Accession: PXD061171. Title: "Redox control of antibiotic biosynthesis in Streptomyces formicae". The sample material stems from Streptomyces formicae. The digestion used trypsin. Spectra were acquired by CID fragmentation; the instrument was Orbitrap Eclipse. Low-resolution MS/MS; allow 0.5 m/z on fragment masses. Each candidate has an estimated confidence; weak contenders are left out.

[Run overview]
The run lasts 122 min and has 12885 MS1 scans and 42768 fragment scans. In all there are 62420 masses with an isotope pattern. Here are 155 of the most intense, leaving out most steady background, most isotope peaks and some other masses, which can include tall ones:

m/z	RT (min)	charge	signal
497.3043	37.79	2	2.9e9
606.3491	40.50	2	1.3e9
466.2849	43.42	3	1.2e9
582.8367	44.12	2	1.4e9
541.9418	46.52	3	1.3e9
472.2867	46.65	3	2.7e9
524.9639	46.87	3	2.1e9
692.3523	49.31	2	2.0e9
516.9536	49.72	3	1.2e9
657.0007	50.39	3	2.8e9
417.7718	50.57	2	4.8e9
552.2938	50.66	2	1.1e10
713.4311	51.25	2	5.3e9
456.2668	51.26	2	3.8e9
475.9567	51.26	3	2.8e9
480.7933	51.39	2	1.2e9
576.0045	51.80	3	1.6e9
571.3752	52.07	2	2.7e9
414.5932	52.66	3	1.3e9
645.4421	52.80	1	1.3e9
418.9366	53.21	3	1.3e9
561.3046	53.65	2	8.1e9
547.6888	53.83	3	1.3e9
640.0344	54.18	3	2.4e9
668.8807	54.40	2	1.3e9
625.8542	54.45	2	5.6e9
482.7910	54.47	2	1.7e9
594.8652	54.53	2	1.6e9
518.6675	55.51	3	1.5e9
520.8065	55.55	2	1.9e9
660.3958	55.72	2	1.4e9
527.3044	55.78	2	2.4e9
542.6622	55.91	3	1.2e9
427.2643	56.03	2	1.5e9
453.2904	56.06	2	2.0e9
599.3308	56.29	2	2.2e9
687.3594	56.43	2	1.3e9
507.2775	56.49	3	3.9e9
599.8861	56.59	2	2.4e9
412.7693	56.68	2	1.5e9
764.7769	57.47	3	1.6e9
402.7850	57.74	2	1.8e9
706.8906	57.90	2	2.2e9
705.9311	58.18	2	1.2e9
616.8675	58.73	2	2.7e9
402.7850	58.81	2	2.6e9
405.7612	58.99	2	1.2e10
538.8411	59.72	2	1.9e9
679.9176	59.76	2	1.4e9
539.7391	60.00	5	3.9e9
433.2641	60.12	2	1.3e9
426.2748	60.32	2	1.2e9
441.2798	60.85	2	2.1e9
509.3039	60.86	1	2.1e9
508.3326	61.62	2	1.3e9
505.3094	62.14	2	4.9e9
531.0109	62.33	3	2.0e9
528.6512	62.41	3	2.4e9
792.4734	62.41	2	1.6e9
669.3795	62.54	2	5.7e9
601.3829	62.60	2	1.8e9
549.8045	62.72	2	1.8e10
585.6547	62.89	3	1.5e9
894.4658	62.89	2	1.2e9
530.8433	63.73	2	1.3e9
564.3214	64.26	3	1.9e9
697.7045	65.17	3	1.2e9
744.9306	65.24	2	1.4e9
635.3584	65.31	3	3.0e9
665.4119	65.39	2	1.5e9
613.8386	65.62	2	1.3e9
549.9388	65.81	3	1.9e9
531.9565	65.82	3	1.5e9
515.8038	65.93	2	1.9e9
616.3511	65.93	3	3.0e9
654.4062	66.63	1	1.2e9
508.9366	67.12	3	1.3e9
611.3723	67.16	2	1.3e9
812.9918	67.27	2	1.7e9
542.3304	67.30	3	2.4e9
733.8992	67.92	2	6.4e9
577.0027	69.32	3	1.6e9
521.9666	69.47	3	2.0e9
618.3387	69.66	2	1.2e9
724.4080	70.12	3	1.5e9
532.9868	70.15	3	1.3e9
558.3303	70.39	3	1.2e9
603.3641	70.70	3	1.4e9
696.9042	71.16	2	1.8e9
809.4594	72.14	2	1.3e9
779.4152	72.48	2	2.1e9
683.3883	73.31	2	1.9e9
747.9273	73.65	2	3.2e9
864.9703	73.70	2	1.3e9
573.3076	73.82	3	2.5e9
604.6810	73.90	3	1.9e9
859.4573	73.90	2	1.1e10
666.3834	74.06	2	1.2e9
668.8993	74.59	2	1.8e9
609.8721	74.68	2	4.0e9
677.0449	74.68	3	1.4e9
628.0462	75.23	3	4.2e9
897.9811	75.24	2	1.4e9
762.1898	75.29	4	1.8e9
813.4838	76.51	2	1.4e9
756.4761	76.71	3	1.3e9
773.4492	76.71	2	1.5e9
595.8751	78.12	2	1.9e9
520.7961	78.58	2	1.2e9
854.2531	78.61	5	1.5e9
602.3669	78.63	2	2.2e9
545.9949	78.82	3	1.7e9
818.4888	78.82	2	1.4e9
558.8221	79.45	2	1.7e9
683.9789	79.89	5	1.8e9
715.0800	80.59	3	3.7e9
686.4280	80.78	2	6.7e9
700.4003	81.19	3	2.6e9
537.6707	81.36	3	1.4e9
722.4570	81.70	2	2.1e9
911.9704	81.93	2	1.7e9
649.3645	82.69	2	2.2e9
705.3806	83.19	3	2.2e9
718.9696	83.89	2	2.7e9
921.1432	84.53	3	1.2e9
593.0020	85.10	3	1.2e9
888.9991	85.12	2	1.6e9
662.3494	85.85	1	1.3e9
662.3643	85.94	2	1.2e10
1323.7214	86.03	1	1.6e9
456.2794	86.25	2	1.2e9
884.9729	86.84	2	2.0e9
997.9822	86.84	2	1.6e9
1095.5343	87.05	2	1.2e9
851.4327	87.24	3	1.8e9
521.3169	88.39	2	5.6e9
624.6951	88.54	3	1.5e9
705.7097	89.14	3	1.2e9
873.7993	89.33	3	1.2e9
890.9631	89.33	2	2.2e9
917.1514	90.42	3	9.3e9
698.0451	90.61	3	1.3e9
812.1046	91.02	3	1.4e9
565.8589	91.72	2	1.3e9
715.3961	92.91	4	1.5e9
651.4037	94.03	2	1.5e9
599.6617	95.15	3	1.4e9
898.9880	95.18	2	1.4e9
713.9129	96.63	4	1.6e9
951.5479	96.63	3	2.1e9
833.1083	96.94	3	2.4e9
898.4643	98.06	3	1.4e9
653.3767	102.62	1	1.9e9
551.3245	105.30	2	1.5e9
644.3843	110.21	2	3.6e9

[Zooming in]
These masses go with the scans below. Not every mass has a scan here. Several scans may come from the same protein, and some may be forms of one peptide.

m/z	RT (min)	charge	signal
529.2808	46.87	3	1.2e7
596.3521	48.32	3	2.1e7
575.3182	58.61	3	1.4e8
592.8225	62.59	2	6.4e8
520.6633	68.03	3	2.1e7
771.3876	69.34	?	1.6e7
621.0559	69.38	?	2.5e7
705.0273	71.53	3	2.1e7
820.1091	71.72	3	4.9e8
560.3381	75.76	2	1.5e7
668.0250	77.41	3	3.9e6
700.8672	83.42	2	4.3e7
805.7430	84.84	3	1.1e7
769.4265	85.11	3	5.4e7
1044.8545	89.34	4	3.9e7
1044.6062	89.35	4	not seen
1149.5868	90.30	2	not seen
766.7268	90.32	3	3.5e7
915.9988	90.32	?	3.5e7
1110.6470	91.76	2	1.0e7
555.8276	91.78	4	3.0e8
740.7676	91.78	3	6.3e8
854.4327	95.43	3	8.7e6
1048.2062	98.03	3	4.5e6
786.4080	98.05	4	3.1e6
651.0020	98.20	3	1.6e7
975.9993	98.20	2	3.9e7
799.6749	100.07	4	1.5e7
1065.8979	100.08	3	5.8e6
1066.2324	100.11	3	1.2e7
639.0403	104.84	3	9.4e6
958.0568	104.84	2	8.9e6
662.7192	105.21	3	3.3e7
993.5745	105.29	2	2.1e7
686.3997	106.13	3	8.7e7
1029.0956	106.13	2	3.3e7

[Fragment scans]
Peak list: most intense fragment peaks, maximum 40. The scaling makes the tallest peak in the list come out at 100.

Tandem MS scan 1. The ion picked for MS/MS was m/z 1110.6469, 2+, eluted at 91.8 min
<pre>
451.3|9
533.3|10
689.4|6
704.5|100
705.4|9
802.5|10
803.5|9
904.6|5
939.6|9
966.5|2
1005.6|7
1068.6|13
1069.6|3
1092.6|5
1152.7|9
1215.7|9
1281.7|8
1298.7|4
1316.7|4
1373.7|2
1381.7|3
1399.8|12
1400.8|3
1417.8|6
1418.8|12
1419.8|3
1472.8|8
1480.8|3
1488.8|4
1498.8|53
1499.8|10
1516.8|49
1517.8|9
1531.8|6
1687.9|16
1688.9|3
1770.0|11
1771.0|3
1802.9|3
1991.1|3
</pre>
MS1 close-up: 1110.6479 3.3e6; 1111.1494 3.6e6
Annotation:
451.3  y1
533.3  b2
689.4  b4
704.5  y4
705.4  y4 13C
802.5  b5
803.5  y5
904.6  y6
939.6  b6
1005.6  y7
1068.6  b7
1069.6  b7 13C
1152.7  y8
1215.7  b8
1281.7  y9
1298.7  b9-H2O
1316.7  b9
1399.8  b10-H2O
1417.8  b10
1418.8  y10
1419.8  y10 13C
1488.8  a11
1498.8  b11-H2O
1499.8  b11-H2O 13C
1516.8  b11
1517.8  b11 13C
1531.8  y11
1687.9  y13
1688.9  y13 13C
1770.0  b14
1771.0  b14 13C
1802.9  y14
Sequences that fit:
1) [TMTpro]-IDGVLHEFTTVPGVK[TMTpro]: very high, 99%

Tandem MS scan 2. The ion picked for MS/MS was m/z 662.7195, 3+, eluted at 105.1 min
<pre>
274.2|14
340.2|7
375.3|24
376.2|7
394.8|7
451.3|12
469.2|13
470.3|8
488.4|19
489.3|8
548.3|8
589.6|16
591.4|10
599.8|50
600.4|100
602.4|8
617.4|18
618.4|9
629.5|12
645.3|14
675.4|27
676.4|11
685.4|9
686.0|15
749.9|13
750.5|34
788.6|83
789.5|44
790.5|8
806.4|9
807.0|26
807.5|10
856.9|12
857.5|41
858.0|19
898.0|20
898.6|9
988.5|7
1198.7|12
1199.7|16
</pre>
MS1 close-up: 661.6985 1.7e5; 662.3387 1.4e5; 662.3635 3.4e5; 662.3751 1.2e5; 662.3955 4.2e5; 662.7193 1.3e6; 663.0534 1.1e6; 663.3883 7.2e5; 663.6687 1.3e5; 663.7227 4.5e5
Annotation:
274.2  y2
375.3  y3
376.2  b1
394.8  b5 2+
488.4  y4
489.3  y4 13C
599.8  y10 2+
617.4  y5
618.4  y5 13C
675.4  b4
676.4  b4 13C
685.4  b10 2+
749.9  b11 2+
788.6  b5
789.5  b5 13C
806.4  b12 2+ or y14 2+
857.5  b13 2+
988.5  y8
1198.7  y10
Sequences that fit:
1) [TMTpro]-ADLALPIEELELTVR: very high, 99%

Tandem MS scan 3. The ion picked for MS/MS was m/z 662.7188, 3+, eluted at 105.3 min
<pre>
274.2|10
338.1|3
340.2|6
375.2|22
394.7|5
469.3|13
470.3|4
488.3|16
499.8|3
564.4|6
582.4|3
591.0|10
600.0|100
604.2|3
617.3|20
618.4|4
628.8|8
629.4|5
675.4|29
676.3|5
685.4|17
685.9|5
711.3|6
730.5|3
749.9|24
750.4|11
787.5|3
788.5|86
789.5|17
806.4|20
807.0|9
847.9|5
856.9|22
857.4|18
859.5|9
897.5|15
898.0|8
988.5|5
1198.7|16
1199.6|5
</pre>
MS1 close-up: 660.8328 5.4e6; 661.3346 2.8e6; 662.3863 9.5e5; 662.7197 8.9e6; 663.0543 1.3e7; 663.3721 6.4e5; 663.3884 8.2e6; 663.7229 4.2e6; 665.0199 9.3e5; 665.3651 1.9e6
The same precursor as scan 2 and at about the same time. The peaks in common include that scan's b11 2+, y2, y3, y4, y5, y8, y10 and y10 2+.
Annotation:
274.2  y2
375.2  y3
394.7  b5 2+
488.3  y4
499.8  b7 2+
564.4  b8 2+
591.0  y10-H2O 2+
600.0  y10 2+
604.2  b3
617.3  y5
618.4  y5 13C
628.8  b9 2+
675.4  b4
676.3  b4 13C
685.4  b10 2+
730.5  y6
749.9  b11 2+
788.5  b5
789.5  b5 13C
806.4  b12 2+ or y14 2+
847.9  b13-H2O 2+
856.9  b13 2+
859.5  y7
897.5  b14-H2O 2+
988.5  y8
1198.7  y10
1199.6  y10 13C
Sequences that fit:
1) [TMTpro]-ADLALPIEELELTVR: very high, 99%

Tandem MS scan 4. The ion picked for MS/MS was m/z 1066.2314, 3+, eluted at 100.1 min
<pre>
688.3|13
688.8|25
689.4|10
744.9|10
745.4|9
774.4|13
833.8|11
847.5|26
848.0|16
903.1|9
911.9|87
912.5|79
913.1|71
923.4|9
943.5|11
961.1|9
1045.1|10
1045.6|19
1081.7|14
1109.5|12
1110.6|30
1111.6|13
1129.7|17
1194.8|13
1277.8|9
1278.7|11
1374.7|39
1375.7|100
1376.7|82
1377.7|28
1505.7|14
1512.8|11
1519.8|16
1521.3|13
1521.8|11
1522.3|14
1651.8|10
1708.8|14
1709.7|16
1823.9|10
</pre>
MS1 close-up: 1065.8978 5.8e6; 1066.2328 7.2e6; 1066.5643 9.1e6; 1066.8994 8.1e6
Annotation:
688.3  y13 2+
744.9  b11 2+
911.9  b14 2+
923.4  y17 2+ or y8-H2O
1109.5  y10
1277.8  y12
1374.7  y13
Sequences that fit:
1) [TMTpro]-FLSDTVLLTGHGFEPPAPAPSWGPLER at M+1: low, 60%

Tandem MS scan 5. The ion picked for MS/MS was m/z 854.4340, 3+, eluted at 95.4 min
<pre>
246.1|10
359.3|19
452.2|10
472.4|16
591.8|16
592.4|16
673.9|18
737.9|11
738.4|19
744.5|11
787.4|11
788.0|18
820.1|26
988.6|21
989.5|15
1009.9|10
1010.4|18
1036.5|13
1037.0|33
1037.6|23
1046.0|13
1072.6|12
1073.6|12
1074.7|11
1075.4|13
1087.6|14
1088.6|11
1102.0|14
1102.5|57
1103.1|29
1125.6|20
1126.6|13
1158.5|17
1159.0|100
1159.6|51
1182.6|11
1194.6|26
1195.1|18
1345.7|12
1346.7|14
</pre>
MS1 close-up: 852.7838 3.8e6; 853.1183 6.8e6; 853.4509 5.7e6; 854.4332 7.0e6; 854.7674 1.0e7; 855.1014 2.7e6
Annotation: nothing assigned
Sequences that fit: unidentified

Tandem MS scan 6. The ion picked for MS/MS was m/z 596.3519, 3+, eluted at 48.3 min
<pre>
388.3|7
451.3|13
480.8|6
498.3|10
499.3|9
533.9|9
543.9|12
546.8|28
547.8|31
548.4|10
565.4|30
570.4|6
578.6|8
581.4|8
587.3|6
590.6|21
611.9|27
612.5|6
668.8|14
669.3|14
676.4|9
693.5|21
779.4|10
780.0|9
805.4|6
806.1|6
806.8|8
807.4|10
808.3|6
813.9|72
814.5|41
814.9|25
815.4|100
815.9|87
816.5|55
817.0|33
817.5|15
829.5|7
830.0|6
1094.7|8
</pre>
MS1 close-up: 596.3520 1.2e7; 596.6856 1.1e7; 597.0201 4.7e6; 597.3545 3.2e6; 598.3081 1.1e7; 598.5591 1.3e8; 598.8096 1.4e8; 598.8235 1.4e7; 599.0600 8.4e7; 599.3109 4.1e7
Annotation:
451.3  y1
498.3  b7 2+
547.8  b8 2+
565.4  y2
590.6  p-H2O 3+
611.9  b9 2+
668.8  b10 2+
676.4  y3-NH3
693.5  y3
1094.7  b8
Sequences that fit:
1) [TMTpro]-GRGYVSAVQNK[TMTpro]: high, 90%

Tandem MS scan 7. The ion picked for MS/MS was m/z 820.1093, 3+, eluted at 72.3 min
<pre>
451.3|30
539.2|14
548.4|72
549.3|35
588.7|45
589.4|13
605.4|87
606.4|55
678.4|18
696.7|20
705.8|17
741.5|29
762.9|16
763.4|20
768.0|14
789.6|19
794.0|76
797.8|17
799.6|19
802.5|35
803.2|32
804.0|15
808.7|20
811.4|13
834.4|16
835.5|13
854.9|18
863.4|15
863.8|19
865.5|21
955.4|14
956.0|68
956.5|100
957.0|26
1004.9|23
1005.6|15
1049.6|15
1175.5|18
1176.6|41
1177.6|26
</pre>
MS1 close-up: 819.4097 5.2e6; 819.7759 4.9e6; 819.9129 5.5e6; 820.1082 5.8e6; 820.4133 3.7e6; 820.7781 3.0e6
Annotation: nothing assigned
Sequences that fit: unassigned

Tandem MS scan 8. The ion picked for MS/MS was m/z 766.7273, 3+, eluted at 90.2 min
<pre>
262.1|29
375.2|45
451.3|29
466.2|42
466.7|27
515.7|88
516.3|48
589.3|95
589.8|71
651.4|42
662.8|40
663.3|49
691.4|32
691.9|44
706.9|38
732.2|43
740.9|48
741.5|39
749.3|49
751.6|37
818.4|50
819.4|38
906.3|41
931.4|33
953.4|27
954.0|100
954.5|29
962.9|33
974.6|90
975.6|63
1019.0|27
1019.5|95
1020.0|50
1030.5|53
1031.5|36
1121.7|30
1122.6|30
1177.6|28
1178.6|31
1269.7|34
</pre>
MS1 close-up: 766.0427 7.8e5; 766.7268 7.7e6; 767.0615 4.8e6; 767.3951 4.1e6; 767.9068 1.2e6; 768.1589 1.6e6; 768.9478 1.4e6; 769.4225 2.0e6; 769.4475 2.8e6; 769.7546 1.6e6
Annotation:
262.1  y2
375.2  y3
466.7  b6 2+
589.3  y5
663.3  b9 2+
691.4  b10 2+
740.9  b11 2+
818.4  y7
906.3  b14 2+
931.4  b6
953.4  b15-H2O 2+
962.9  b15 2+
974.6  y9
975.6  y9 13C
1019.5  b16 2+
1030.5  b7
1031.5  b7 13C
1121.7  y10
1177.6  b8
Sequences that fit:
1) [TMTpro]-DNPQGDVFFGVDNTLLSR: very high, 99%

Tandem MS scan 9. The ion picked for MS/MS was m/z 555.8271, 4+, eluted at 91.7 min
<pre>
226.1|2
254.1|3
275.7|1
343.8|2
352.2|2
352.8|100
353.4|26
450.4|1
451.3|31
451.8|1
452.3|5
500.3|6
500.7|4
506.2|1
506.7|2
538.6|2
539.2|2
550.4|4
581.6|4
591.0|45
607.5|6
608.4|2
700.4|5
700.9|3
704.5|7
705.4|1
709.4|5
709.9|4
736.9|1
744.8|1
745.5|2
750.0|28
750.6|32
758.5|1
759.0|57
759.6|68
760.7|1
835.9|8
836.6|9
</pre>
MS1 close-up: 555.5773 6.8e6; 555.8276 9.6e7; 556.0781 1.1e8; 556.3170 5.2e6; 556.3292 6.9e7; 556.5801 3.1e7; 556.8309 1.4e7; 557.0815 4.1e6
Annotation:
226.1  y1 2+
352.8  y4 2+
451.3  y1
550.4  y2
607.5  y3
608.4  y3 13C
700.4  b10-H2O 2+
704.5  y4
705.4  y4 13C
709.4  b10 2+
750.0  b11-H2O 2+
759.0  b11 2+
Sequences that fit:
1) [TMTpro]-IDGVLHEFTTVPGVK[TMTpro]: very high, 99%

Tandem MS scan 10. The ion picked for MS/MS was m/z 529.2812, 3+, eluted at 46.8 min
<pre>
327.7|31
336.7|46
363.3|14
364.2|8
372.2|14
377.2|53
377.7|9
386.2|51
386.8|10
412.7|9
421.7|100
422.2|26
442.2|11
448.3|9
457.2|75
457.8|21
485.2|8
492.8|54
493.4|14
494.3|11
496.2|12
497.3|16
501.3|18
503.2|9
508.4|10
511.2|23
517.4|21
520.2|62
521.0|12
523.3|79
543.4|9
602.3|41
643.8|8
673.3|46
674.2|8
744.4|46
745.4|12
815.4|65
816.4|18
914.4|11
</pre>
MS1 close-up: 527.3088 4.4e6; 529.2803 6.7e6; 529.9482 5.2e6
Annotation:
336.7  b3 2+
386.2  b4 2+
412.7  b5-H2O 2+
421.7  b5 2+
442.2  b1
448.3  b6-H2O 2+
457.2  b6 2+
492.8  b7 2+
501.3  y3
508.4  y9 2+
523.3  p-H2O 3+
543.4  a2 or b8 2+
602.3  y4
673.3  y5
674.2  y5 13C
744.4  y6
745.4  y6 13C
815.4  y7
816.4  y7 13C
914.4  y8
Sequences that fit:
1) [TMTpro]-HETVAAATYYR: very high, 99%

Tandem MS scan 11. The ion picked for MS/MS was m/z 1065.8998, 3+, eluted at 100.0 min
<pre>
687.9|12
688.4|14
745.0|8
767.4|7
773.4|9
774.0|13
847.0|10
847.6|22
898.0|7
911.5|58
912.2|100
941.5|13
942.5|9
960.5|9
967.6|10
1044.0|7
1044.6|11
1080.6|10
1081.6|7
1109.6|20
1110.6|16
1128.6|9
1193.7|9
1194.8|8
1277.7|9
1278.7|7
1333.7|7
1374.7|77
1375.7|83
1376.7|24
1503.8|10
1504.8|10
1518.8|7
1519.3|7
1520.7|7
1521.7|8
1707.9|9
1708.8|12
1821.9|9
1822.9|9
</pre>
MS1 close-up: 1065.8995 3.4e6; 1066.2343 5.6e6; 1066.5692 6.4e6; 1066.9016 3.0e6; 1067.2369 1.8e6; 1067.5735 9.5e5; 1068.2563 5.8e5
Annotation:
687.9  y13 2+
745.0  b11 2+
767.4  b4
773.4  b12 2+
847.0  b13 2+
911.5  b14 2+
941.5  y8
942.5  y8 13C
960.5  b15 2+
967.6  b6
1044.0  b17 2+
1080.6  b7
1081.6  b7 13C
1109.6  y10
1110.6  y10 13C
1128.6  b19 2+
1193.7  b8
1194.8  b8 13C
1277.7  y12
1278.7  y12 13C
1333.7  b10-H2O
1374.7  y13
1375.7  y13 13C
1503.8  y14
1504.8  y14 13C
1707.9  y16
1821.9  b14
1822.9  b14 13C
Sequences that fit:
1) [TMTpro]-FLSDTVLLTGHGFEPPAPAPSWGPLER: high, 90%

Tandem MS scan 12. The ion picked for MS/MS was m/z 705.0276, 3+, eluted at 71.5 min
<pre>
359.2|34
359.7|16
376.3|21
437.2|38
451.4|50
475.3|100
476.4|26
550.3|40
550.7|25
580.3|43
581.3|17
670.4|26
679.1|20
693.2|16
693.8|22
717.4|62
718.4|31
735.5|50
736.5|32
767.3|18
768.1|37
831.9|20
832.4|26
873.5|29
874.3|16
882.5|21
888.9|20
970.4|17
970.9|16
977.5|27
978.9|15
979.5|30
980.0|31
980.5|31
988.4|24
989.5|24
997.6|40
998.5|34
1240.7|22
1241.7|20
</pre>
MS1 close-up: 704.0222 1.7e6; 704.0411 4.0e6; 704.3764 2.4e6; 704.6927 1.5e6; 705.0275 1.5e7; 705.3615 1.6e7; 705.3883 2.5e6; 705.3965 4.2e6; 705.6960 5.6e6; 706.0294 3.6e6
Annotation:
376.3  b1
437.2  y7 2+
451.4  y3
475.3  b2
476.4  b2 13C
580.3  y4
581.3  y4 13C
717.4  y5
718.4  y5 13C
735.5  b4
767.3  b11 2+
832.4  b12 2+
873.5  y7
874.3  y7 13C
882.5  b5
888.9  b13 2+
979.5  b6-H2O
988.4  y8
997.6  b6
1240.7  b8
1241.7  b8 13C
Sequences that fit:
1) [TMTpro]-AVPYFDQDGVHEIYR: very high, 99%

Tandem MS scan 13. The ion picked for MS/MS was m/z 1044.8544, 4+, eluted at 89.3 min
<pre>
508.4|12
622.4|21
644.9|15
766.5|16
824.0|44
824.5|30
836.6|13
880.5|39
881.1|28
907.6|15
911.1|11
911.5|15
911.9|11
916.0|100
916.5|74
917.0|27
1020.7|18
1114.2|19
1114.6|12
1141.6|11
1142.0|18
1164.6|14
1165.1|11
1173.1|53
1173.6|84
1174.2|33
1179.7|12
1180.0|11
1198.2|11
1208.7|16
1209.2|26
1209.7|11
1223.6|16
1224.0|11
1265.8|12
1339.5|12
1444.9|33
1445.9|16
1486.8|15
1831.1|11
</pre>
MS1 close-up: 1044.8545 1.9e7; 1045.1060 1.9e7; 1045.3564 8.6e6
Annotation:
508.4  y2
622.4  y3
644.9  b7 2+
766.5  b10 2+
824.0  b11 2+
836.6  y5
880.5  b12 2+
907.6  y6
911.5  b22 3+
916.0  b13 2+
1020.7  y7
1114.2  b28 3+
1164.6  y20-NH3 2+ or y20-H2O 2+
1173.6  y20 2+
1208.7  y21 2+
1223.6  b31 3+
1444.9  y11
1445.9  y11 13C
1831.1  b13
Sequences that fit:
1) [TMTpro]-K[TMTpro]QGPGLVTAADIAPPAGVEVHNPDLVLATLNGK[TMTpro] at M+1: moderate, 65%
2) [TMTpro]-K[TMTpro]QGPGLVTAADIAPPAGVEVHN[Deamidated]PDLVLATLNGK[TMTpro]: very low, 20%
A deamidated peptide is hard to tell from a heavier isotope of the unmodified one.

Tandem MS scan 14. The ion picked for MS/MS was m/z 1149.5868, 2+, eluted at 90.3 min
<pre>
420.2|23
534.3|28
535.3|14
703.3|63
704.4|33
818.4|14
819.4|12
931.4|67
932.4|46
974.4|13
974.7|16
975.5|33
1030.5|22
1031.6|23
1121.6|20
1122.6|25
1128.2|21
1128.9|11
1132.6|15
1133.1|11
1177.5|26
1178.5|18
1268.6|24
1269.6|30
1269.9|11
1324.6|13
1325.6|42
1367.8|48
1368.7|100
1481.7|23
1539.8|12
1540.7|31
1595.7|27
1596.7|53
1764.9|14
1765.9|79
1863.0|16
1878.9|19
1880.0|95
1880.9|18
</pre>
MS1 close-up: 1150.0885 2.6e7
The same neutral mass as scan 8, at another charge and at about the same time. Shared peaks include that scan's b6, b7, b8, y7, y9 and y10.
Annotation:
420.2  b1
534.3  b2
703.3  y6
704.4  y6 13C
818.4  y7
931.4  b6
932.4  b6 13C
974.4  y9
1030.5  b7
1121.6  y10
1177.5  b8
1178.5  b8 13C
1268.6  y11
1324.6  b9
1367.8  y12
1539.8  y14
1595.7  b12
1764.9  y16
1878.9  y17
Sequences that fit:
1) [TMTpro]-DNPQGDVFFGVDNTLLSR: very high, 99%

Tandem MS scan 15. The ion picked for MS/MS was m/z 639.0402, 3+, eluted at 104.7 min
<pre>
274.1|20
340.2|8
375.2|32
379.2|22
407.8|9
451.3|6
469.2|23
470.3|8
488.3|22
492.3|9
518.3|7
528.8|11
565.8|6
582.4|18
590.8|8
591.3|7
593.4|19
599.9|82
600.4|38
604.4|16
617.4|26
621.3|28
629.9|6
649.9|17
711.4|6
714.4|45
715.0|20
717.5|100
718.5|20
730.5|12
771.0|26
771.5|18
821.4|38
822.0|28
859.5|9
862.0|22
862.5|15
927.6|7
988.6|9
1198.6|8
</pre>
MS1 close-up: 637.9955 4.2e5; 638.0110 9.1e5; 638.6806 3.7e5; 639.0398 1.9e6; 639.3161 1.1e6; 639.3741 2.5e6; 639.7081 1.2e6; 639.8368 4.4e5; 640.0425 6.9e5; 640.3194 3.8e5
Against scan 3, the neutral mass is about 71.04 Da lighter. Shared peaks include scan 3's y3, y4, y5, y6, y7, y8, y10 and y10 2+. Moved by the same mass, divided by the ion's charge: that scan's b4 to 604.4 (b3 here), b5 to 717.5 (b4 here), b8 2+ to 528.8 (b7 2+ here), b9 2+ to 593.4 (b8 2+ here), b10 2+ to 649.9 (b9 2+ here).
Annotation:
274.1  y2
375.2  y3
407.8  b5 2+
488.3  y4
528.8  b7 2+
590.8  y10-H2O 2+
593.4  b8 2+
599.9  y10 2+
604.4  b3
617.4  y5
649.9  b9 2+
714.4  b10 2+
717.5  b4
718.5  b4 13C
730.5  y6
771.0  b11 2+
821.4  b12 2+
859.5  y7
862.0  b13-H2O 2+
927.6  b6
988.6  y8
1198.6  y10
Sequences that fit:
1) [TMTpro]-DLALPIEELELTVR: very high, 99%

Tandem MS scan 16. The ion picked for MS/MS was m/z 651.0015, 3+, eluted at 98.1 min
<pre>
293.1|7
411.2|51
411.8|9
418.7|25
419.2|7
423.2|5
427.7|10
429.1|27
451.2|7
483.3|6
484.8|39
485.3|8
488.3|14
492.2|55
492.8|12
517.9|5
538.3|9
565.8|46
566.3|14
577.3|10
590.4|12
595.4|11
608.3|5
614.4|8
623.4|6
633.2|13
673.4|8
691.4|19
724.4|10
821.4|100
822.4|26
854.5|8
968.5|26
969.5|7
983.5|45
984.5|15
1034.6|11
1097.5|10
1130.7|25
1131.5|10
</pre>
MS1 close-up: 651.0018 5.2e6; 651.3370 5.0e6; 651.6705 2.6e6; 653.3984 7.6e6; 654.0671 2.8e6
Annotation:
411.2  y6 2+
423.2  y3
427.7  b5 2+
483.3  b6-H2O 2+
484.8  y7 2+
492.2  b6 2+
538.3  y4
565.8  b7 2+
590.4  b3
614.4  b8 2+
673.4  b4-H2O
691.4  b4
724.4  y5
821.4  y6
822.4  y6 13C
854.5  b5
968.5  y7
969.5  y7 13C
983.5  b6
984.5  b6 13C
1097.5  y8
1130.7  b7
1131.5  b7 13C
Sequences that fit:
1) [TMTpro]-LTATYEFPWDFTR: very high, 99%

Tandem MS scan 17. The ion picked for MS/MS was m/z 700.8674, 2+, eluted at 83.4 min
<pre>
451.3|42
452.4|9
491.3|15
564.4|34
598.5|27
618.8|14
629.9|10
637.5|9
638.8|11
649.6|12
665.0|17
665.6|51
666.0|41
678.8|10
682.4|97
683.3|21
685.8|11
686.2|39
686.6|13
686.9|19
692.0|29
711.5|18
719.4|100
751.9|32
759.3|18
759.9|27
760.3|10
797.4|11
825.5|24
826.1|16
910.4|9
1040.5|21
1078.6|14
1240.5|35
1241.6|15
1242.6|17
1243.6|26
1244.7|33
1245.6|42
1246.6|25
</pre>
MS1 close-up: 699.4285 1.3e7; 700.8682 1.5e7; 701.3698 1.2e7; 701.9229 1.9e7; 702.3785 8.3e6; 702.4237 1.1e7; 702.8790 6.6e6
Annotation:
491.3  b1
682.4  y5
683.3  y5 13C
692.0  p-H2O 2+
719.4  b3
797.4  y6
910.4  y7
1040.5  b6
Sequences that fit:
1) [TMTpro]-WIDTYGWR: very high, 98%

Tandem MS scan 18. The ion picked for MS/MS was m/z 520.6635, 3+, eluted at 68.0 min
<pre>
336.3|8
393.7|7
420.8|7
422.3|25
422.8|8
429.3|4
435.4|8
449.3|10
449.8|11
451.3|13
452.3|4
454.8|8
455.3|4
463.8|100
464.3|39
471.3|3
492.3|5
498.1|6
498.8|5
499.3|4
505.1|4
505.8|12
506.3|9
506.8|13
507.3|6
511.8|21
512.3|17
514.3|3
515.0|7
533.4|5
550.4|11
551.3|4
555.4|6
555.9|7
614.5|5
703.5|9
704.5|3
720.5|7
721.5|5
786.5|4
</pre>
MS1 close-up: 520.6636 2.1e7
Annotation:
429.3  y5 2+
449.3  b6 2+
451.3  y1
452.3  y1 13C
464.3  y6 2+
505.8  b7 2+
514.3  y7 2+
550.4  y2
551.3  y2 13C
555.4  b8 2+
614.5  b3-H2O
703.5  b4
704.5  b4 13C
720.5  y4
Sequences that fit:
1) [TMTpro]-IDVAHGLVK[TMTpro]: very high, 99%

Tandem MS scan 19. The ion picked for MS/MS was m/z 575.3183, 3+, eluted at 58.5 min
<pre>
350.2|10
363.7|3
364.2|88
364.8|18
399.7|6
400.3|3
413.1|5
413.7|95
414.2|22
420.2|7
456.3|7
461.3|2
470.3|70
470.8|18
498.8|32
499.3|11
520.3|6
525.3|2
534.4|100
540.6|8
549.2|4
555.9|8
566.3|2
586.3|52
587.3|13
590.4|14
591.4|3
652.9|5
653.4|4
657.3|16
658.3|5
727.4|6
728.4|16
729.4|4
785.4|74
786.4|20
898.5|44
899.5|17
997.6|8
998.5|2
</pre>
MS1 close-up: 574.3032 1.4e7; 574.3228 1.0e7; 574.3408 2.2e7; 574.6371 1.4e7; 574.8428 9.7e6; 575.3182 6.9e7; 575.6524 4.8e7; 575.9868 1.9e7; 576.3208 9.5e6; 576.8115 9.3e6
Annotation:
364.2  b4 2+
364.8  y8 2+
400.3  y4-H2O
413.7  b5 2+
420.2  b1
470.3  b6 2+
498.8  b7 2+
525.3  b8-H2O 2+
534.4  b8 2+
586.3  y6
587.3  y6 13C
590.4  b3
591.4  b3 13C
652.9  y14 2+
657.3  y7
658.3  y7 13C
727.4  b4
728.4  y8
729.4  y8 13C
785.4  y9
786.4  y9 13C
898.5  y10
899.5  y10 13C
997.6  y11
998.5  y11 13C
Sequences that fit:
1) [TMTpro]-DGLHVLGAAPAGADR: very high, 99%

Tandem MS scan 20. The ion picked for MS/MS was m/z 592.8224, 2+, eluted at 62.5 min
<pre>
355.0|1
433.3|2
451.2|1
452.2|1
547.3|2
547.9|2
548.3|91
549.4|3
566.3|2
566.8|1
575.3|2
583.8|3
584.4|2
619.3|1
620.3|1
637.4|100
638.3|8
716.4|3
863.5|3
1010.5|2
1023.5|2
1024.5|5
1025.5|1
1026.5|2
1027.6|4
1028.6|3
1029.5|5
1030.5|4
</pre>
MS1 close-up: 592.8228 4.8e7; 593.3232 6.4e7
Annotation:
433.3  b1
548.3  b2
549.4  b2 13C
583.8  p-H2O 2+
637.4  y5
638.3  y5 13C
716.4  b4
863.5  b5
1010.5  b6
Sequences that fit:
1) [TMTpro]-QDPAFFR: high, 90%

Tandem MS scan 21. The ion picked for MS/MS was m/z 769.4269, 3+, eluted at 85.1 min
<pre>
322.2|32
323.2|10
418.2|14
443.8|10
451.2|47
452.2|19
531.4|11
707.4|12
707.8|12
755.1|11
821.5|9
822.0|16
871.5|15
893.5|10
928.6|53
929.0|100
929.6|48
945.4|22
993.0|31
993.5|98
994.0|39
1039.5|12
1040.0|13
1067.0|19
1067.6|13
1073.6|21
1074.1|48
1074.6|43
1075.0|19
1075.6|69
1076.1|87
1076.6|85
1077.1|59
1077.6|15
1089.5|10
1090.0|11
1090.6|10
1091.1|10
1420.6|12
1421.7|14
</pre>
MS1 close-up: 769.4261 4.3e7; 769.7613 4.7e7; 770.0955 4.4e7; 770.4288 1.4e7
Annotation:
322.2  y2
418.2  b1
443.8  b5 2+
451.2  y3
452.2  y3 13C
531.4  b2
707.8  b10 2+
821.5  b12 2+
871.5  b13 2+
893.5  y7
929.0  b14 2+
945.4  y16 2+
993.0  b15 2+
1067.0  b16 2+
1420.6  y12
Sequences that fit:
1) [TMTpro]-LIAQRPSLTEEVVDEFR: very high, 99%

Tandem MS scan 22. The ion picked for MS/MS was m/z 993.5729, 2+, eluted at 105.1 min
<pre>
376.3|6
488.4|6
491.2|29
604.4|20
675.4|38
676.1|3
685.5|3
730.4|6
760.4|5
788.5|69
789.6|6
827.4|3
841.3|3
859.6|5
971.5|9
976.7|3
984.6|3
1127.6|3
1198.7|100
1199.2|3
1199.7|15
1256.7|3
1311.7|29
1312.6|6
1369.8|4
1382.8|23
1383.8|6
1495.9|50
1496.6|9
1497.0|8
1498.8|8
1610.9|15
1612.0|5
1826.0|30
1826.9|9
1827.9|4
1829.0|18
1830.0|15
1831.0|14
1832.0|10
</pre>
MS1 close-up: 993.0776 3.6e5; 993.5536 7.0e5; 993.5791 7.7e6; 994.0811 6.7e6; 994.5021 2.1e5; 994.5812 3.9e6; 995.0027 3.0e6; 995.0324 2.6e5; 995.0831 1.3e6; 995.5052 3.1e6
The same neutral mass as scan 3, at another charge and at about the same time. Recurring here: scan 3's b3, b4, b5, y4, y6, y7 and y10.
Annotation:
376.3  b1
488.4  y4
491.2  b2
604.4  b3
675.4  b4
730.4  y6
760.4  a5
788.5  b5
789.6  b5 13C
841.3  y7-H2O
859.6  y7
971.5  y8-NH3
984.6  p-H2O 2+
1127.6  b8
1198.7  y10
1256.7  b9
1311.7  y11
1312.6  y11 13C
1369.8  b10
1382.8  y12
1383.8  y12 13C
1495.9  y13
1498.8  b11
1610.9  y14
Sequences that fit:
1) [TMTpro]-ADLALPIEELELTVR: very high, 99%

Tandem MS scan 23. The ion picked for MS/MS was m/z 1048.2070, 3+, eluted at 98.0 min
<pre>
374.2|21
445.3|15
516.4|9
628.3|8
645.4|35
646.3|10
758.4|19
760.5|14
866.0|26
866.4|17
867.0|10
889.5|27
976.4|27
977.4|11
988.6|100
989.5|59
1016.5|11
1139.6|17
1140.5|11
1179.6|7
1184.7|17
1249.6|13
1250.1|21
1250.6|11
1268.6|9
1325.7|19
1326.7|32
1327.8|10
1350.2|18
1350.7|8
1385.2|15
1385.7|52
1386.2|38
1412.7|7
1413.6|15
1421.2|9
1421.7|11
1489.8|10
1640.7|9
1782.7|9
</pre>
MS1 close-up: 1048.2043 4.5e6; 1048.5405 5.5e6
Annotation:
374.2  y3
445.3  y4
516.4  y5
628.3  y6-NH3
645.4  y6
646.3  y6 13C
758.4  y7
760.5  b5
866.0  b14 2+
889.5  y8 or b6
976.4  y9
977.4  y9 13C
988.6  b7
989.5  b7 13C
1139.6  y10
1140.5  y10 13C
1184.7  b9
1250.1  b21 2+
1268.6  y11
1325.7  y12
1326.7  b11
1327.8  b11 13C
1385.2  b24 2+
1412.7  y13
1421.2  b25 2+
1489.8  b12
Sequences that fit:
1) [TMTpro]-VADAVEVPVAAYQISGEYSMIEAAAQR: very high, 99%

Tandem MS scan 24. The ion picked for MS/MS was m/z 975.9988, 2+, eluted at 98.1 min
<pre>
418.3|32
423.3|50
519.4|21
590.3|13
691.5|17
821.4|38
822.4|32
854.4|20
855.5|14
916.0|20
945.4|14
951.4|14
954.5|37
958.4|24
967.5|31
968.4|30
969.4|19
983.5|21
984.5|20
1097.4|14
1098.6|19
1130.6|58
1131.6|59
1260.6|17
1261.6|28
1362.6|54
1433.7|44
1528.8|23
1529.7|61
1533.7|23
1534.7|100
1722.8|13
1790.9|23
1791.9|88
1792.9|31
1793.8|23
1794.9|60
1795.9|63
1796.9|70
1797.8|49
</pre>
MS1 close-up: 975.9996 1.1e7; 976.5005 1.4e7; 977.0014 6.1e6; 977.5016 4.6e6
Same neutral mass as scan 16, in a different charge state and at about the same time. Recurring here: scan 16's b3, b4, b5, b6, b7, y3, y6 and y8.
Annotation:
418.3  b1
423.3  y3
519.4  b2
590.3  b3
691.5  b4
821.4  y6
854.4  b5
855.5  b5 13C
951.4  y7-NH3
983.5  b6
1097.4  y8
1130.6  b7
1260.6  y9
1528.8  b10
1533.7  y12
Sequences that fit:
1) [TMTpro]-LTATYEFPWDFTR: very high, 99%

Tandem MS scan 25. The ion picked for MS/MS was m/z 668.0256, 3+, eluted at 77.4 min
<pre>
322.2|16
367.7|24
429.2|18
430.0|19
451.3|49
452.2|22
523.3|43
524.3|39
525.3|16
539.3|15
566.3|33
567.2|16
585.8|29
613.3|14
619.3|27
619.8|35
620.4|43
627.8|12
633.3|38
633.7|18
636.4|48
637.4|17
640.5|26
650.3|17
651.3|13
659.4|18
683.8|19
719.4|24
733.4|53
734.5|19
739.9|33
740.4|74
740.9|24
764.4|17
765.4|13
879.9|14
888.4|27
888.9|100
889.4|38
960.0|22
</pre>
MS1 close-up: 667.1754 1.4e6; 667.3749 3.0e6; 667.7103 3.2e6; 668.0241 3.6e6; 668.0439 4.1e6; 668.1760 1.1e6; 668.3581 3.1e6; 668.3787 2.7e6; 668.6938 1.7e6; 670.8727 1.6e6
Against scan 21, this peptide measures about 304.20 Da lighter. Shared peaks include scan 21's y2 and y3. Moved by the same mass, divided by the ion's charge: that scan's b13 2+ to 719.4.
Annotation:
322.2  y2
451.3  y3
566.3  y4
567.2  y4 13C
619.3  y10 2+
619.8  b11 2+
719.4  b13 2+
764.4  y6
888.9  y15 2+
Sequences that fit:
1) LIAQRPSLTEEVVDEFR: low, 50%

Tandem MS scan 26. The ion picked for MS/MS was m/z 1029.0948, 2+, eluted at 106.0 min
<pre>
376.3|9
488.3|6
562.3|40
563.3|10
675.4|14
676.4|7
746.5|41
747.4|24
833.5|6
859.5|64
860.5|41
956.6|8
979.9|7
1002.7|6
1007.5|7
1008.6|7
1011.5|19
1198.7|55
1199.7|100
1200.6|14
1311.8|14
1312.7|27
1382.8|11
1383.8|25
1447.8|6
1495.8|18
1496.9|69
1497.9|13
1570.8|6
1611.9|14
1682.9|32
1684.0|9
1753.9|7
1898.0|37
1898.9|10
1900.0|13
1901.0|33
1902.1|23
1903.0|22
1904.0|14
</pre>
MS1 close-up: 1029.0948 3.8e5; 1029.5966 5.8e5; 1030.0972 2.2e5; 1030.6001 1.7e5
Relative to scan 2, the neutral mass is about 71.04 Da heavier. Shared peaks include scan 2's b1, y4 and y10. Shifted by that mass: that scan's b4 to 746.5 (b5 here).
Annotation:
376.3  b1
488.3  y4
562.3  b3
563.3  b3 13C
675.4  b4
676.4  b4 13C
746.5  b5
747.4  b5 13C
859.5  b6 or y7
956.6  b7
1198.7  y10
1311.8  y11
1382.8  y12
1495.8  y13
1682.9  b13
1684.0  b13 13C
Sequences that fit:
1) [TMTpro]-AADLALPIEELELTVR: very high, 99%

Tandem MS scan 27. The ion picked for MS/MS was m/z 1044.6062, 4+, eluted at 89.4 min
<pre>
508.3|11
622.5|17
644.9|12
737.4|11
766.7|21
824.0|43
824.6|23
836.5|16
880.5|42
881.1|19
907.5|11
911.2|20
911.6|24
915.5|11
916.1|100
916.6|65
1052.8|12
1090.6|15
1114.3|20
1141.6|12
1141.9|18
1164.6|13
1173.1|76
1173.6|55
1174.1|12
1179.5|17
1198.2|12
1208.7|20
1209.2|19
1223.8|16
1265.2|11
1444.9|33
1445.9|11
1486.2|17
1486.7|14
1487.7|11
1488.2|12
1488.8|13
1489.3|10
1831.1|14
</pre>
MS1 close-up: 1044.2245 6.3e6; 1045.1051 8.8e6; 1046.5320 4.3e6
Annotation:
508.3  y2
622.5  y3
644.9  b7 2+
737.4  b1
766.7  b10 2+
824.0  b11 2+
836.5  y5
880.5  b12 2+
907.5  y6
916.1  b13 2+
1052.8  b26 3+
1090.6  b27 3+
1114.3  b28 3+
1164.6  y20-NH3 2+ or y20-H2O 2+
1173.1  y20 2+
1208.7  y21 2+
1265.2  y22 2+
1444.9  y11
1445.9  y11 13C
1831.1  b13
Sequences that fit:
1) [TMTpro]-K[TMTpro]QGPGLVTAADIAPPAGVEVHNPDLVLATLNGK[TMTpro]: high, 90%

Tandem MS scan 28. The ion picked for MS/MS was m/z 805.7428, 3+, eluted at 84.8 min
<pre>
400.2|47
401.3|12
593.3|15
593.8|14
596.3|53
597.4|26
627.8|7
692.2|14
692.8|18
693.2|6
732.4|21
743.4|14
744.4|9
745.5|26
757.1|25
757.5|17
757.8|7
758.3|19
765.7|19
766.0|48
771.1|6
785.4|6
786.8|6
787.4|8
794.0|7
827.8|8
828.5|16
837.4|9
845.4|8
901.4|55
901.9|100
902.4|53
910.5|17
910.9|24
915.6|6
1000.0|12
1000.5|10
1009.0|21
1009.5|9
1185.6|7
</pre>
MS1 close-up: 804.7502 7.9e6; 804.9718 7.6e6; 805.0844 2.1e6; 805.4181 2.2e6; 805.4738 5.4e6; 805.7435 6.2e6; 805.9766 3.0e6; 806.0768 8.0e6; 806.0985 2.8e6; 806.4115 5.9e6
Annotation:
400.2  y4
401.3  y4 13C
593.3  b8 2+
596.3  y6
597.4  y6 13C
692.2  b10-H2O 2+
743.4  y7
744.4  y7 13C
758.3  b11 2+
786.8  b12 2+
827.8  b13-H2O 2+
901.4  y9
901.9  b14-H2O 2+
910.9  b14 2+
1009.0  b16 2+
1185.6  b8
Sequences that fit:
1) [TMTpro]-GYPDGYEVSELGTFPVPGAR: high, 90%

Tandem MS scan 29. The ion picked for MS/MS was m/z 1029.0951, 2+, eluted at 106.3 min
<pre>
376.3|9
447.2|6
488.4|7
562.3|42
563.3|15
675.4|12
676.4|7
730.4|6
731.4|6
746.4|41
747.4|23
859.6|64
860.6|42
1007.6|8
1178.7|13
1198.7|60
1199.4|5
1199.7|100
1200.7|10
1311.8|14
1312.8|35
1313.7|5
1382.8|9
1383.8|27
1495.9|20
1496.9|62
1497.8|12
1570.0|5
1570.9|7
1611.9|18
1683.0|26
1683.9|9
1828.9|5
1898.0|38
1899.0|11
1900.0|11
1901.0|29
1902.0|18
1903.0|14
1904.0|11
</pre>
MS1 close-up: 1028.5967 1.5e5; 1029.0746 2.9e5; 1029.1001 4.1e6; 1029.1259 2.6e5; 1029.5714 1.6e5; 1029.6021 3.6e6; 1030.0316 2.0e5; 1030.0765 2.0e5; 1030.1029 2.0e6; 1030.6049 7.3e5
The same precursor as scan 26 and at about the same time. Shared peaks include scan 26's b4, b5, b13, y4, y10, y11, y12 and y13.
Annotation:
376.3  b1
447.2  b2
488.4  y4
562.3  b3
563.3  b3 13C
675.4  b4
676.4  b4 13C
730.4  y6
746.4  b5
747.4  b5 13C
859.6  b6 or y7
1198.7  y10
1311.8  y11
1382.8  y12
1495.9  y13
1570.0  b12
1683.0  b13
1683.9  b13 13C
Sequences that fit:
1) [TMTpro]-AADLALPIEELELTVR: very high, 99%

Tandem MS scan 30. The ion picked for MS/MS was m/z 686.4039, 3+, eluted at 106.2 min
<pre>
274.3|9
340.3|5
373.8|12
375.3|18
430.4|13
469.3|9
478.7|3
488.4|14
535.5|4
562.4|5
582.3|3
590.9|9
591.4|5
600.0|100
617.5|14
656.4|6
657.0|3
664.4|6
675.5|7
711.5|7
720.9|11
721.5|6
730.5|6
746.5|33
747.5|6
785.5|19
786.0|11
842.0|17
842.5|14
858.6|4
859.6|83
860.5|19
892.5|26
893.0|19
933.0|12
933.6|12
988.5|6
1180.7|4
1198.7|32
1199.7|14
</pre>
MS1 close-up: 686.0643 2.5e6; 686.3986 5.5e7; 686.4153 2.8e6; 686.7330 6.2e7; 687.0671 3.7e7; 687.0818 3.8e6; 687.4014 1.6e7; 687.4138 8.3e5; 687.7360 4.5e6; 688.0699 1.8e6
Same neutral mass as scan 29, at another charge and at about the same time. Shared peaks include that scan's b3, b4, b5, y4 and y6.
Annotation:
274.3  y2
373.8  b5 2+
375.3  y3
430.4  y7 2+ or b6 2+
488.4  y4
535.5  b8 2+
562.4  b3
590.9  b9-H2O 2+ or y10-H2O 2+
600.0  y10 2+ or b9 2+
617.5  y5
656.4  y11 2+
664.4  b10 2+
675.5  b4
720.9  b11 2+
730.5  y6
746.5  b5
747.5  b5 13C
785.5  b12 2+
859.6  y7 or b6
892.5  b14 2+
933.0  b15-H2O 2+
988.5  y8
1198.7  y10 or b9
Sequences that fit:
1) [TMTpro]-AADLALPIEELELTVR: high, 90%

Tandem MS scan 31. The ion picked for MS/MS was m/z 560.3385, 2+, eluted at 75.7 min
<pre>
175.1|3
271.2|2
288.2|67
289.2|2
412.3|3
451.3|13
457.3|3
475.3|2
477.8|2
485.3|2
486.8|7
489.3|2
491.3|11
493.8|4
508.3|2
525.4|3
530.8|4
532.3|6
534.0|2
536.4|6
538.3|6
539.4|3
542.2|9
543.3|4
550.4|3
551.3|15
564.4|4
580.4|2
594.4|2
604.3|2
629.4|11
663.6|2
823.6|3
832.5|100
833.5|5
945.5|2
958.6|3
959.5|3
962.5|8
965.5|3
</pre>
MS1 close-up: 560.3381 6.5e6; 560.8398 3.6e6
Annotation:
175.1  y1
271.2  y2-NH3
288.2  y2
491.3  b2
551.3  p-H2O 2+
604.3  b3
629.4  y5
832.5  b5
833.5  b5 13C
945.5  b6
Sequences that fit:
1) [TMTpro]-ADLLDIR: moderate, 75%
2) [TMTpro]-ADLLDLR: very low, 5%
I/L variants: identical fragment masses.

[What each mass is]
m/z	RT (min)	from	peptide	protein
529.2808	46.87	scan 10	[TMTpro]-HETVAAATYYR	DUF2236 protein (A0A291Q1U3)
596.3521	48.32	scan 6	[TMTpro]-GRGYVSAVQNK[TMTpro]	rpoA
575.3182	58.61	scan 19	[TMTpro]-DGLHVLGAAPAGADR	CobN component of cobalt chelatase involved in B12 biosynthesis (A0A291QHA5)
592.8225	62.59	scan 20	[TMTpro]-QDPAFFR	Alpha-glucosidase (A0A291Q728)
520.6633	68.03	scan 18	[TMTpro]-IDVAHGLVK[TMTpro]	Alpha-glucosidase (A0A291Q728)
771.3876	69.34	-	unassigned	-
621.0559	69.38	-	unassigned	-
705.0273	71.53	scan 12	[TMTpro]-AVPYFDQDGVHEIYR	Alpha-glucosidase (A0A291Q728)
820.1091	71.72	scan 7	unassigned	-
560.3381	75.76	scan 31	[TMTpro]-ADLLDIR (I or L uncertain)	rpoA
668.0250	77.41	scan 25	LIAQRPSLTEEVVDEFR (uncertain)	rpoA, if the peptide is right
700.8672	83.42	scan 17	[TMTpro]-WIDTYGWR	DUF2236 protein (A0A291Q1U3)
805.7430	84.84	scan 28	[TMTpro]-GYPDGYEVSELGTFPVPGAR	DUF2236 protein (A0A291Q1U3)
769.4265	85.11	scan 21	[TMTpro]-LIAQRPSLTEEVVDEFR	rpoA
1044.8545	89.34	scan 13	[TMTpro]-K[TMTpro]QGPGLVTAADIAPPAGVEVHNPDLVLATLNGK[TMTpro] at M+1 (uncertain)	rpoA, if the peptide is right
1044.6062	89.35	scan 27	[TMTpro]-K[TMTpro]QGPGLVTAADIAPPAGVEVHNPDLVLATLNGK[TMTpro]	rpoA
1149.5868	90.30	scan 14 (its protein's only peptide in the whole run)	[TMTpro]-DNPQGDVFFGVDNTLLSR	Thiamin ABC transporter, substrate-binding component (A0A291QH25) (rests on one peptide)
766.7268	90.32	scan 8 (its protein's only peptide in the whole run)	[TMTpro]-DNPQGDVFFGVDNTLLSR	Thiamin ABC transporter, substrate-binding component (A0A291QH25) (rests on one peptide)
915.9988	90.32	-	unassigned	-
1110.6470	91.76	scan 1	[TMTpro]-IDGVLHEFTTVPGVK[TMTpro]	rpoA
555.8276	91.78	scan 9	[TMTpro]-IDGVLHEFTTVPGVK[TMTpro]	rpoA
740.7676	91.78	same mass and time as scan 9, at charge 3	[TMTpro]-IDGVLHEFTTVPGVK[TMTpro]	rpoA
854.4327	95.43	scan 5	unassigned	-
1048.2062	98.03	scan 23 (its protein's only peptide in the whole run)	[TMTpro]-VADAVEVPVAAYQISGEYSMIEAAAQR	Delta-aminolevulinic acid dehydratase (A0A291QCY3) (rests on one peptide)
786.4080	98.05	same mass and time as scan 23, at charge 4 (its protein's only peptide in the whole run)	[TMTpro]-VADAVEVPVAAYQISGEYSMIEAAAQR	Delta-aminolevulinic acid dehydratase (A0A291QCY3) (rests on one peptide)
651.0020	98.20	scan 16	[TMTpro]-LTATYEFPWDFTR	DUF2236 protein (A0A291Q1U3)
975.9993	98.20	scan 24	[TMTpro]-LTATYEFPWDFTR	DUF2236 protein (A0A291Q1U3)
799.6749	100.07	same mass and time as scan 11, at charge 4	[TMTpro]-FLSDTVLLTGHGFEPPAPAPSWGPLER	CobN component of cobalt chelatase involved in B12 biosynthesis (A0A291QHA5)
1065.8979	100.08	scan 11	[TMTpro]-FLSDTVLLTGHGFEPPAPAPSWGPLER	CobN component of cobalt chelatase involved in B12 biosynthesis (A0A291QHA5)
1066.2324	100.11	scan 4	[TMTpro]-FLSDTVLLTGHGFEPPAPAPSWGPLER at M+1 (uncertain)	CobN component of cobalt chelatase involved in B12 biosynthesis (A0A291QHA5), if the peptide is right
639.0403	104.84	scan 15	[TMTpro]-DLALPIEELELTVR	rpoA
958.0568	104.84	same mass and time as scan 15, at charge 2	[TMTpro]-DLALPIEELELTVR	rpoA
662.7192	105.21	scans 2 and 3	[TMTpro]-ADLALPIEELELTVR	rpoA
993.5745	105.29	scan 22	[TMTpro]-ADLALPIEELELTVR	rpoA
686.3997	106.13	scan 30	[TMTpro]-AADLALPIEELELTVR	rpoA
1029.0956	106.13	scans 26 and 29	[TMTpro]-AADLALPIEELELTVR	rpoA

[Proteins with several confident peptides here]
- Scans 1, 2, 3, 6, 9, 15, 21, 22, 26, 27, 29, 30 and 31: 8 peptides of DNA-directed RNA polymerase subunit alpha (rpoA, A0A291QDG2). These scans cover residues 2-18, 56-70, 99-131, 143-153, 244-259 and 281-287 of its 340 residues. Scans 13 and 25 may belong here too.
- Scans 10, 16, 17, 24 and 28: 4 peptides of DUF2236 protein (KY5_0544c, A0A291Q1U3). These scans cover residues 26-38, 126-133, 138-148 and 267-286 of its 302 residues.
- Scans 11 and 19: 2 peptides of CobN component of cobalt chelatase involved in B12 biosynthesis (KY5_6081c, A0A291QHA5). These scans cover residues 182-208 and 735-749 of its 1266 residues. Scan 4 may belong here too.
- Scans 12, 18 and 20: 3 peptides of Alpha-glucosidase (KY5_2226, A0A291Q728). These scans cover residues 216-224, 244-258 and 394-400 of its 546 residues.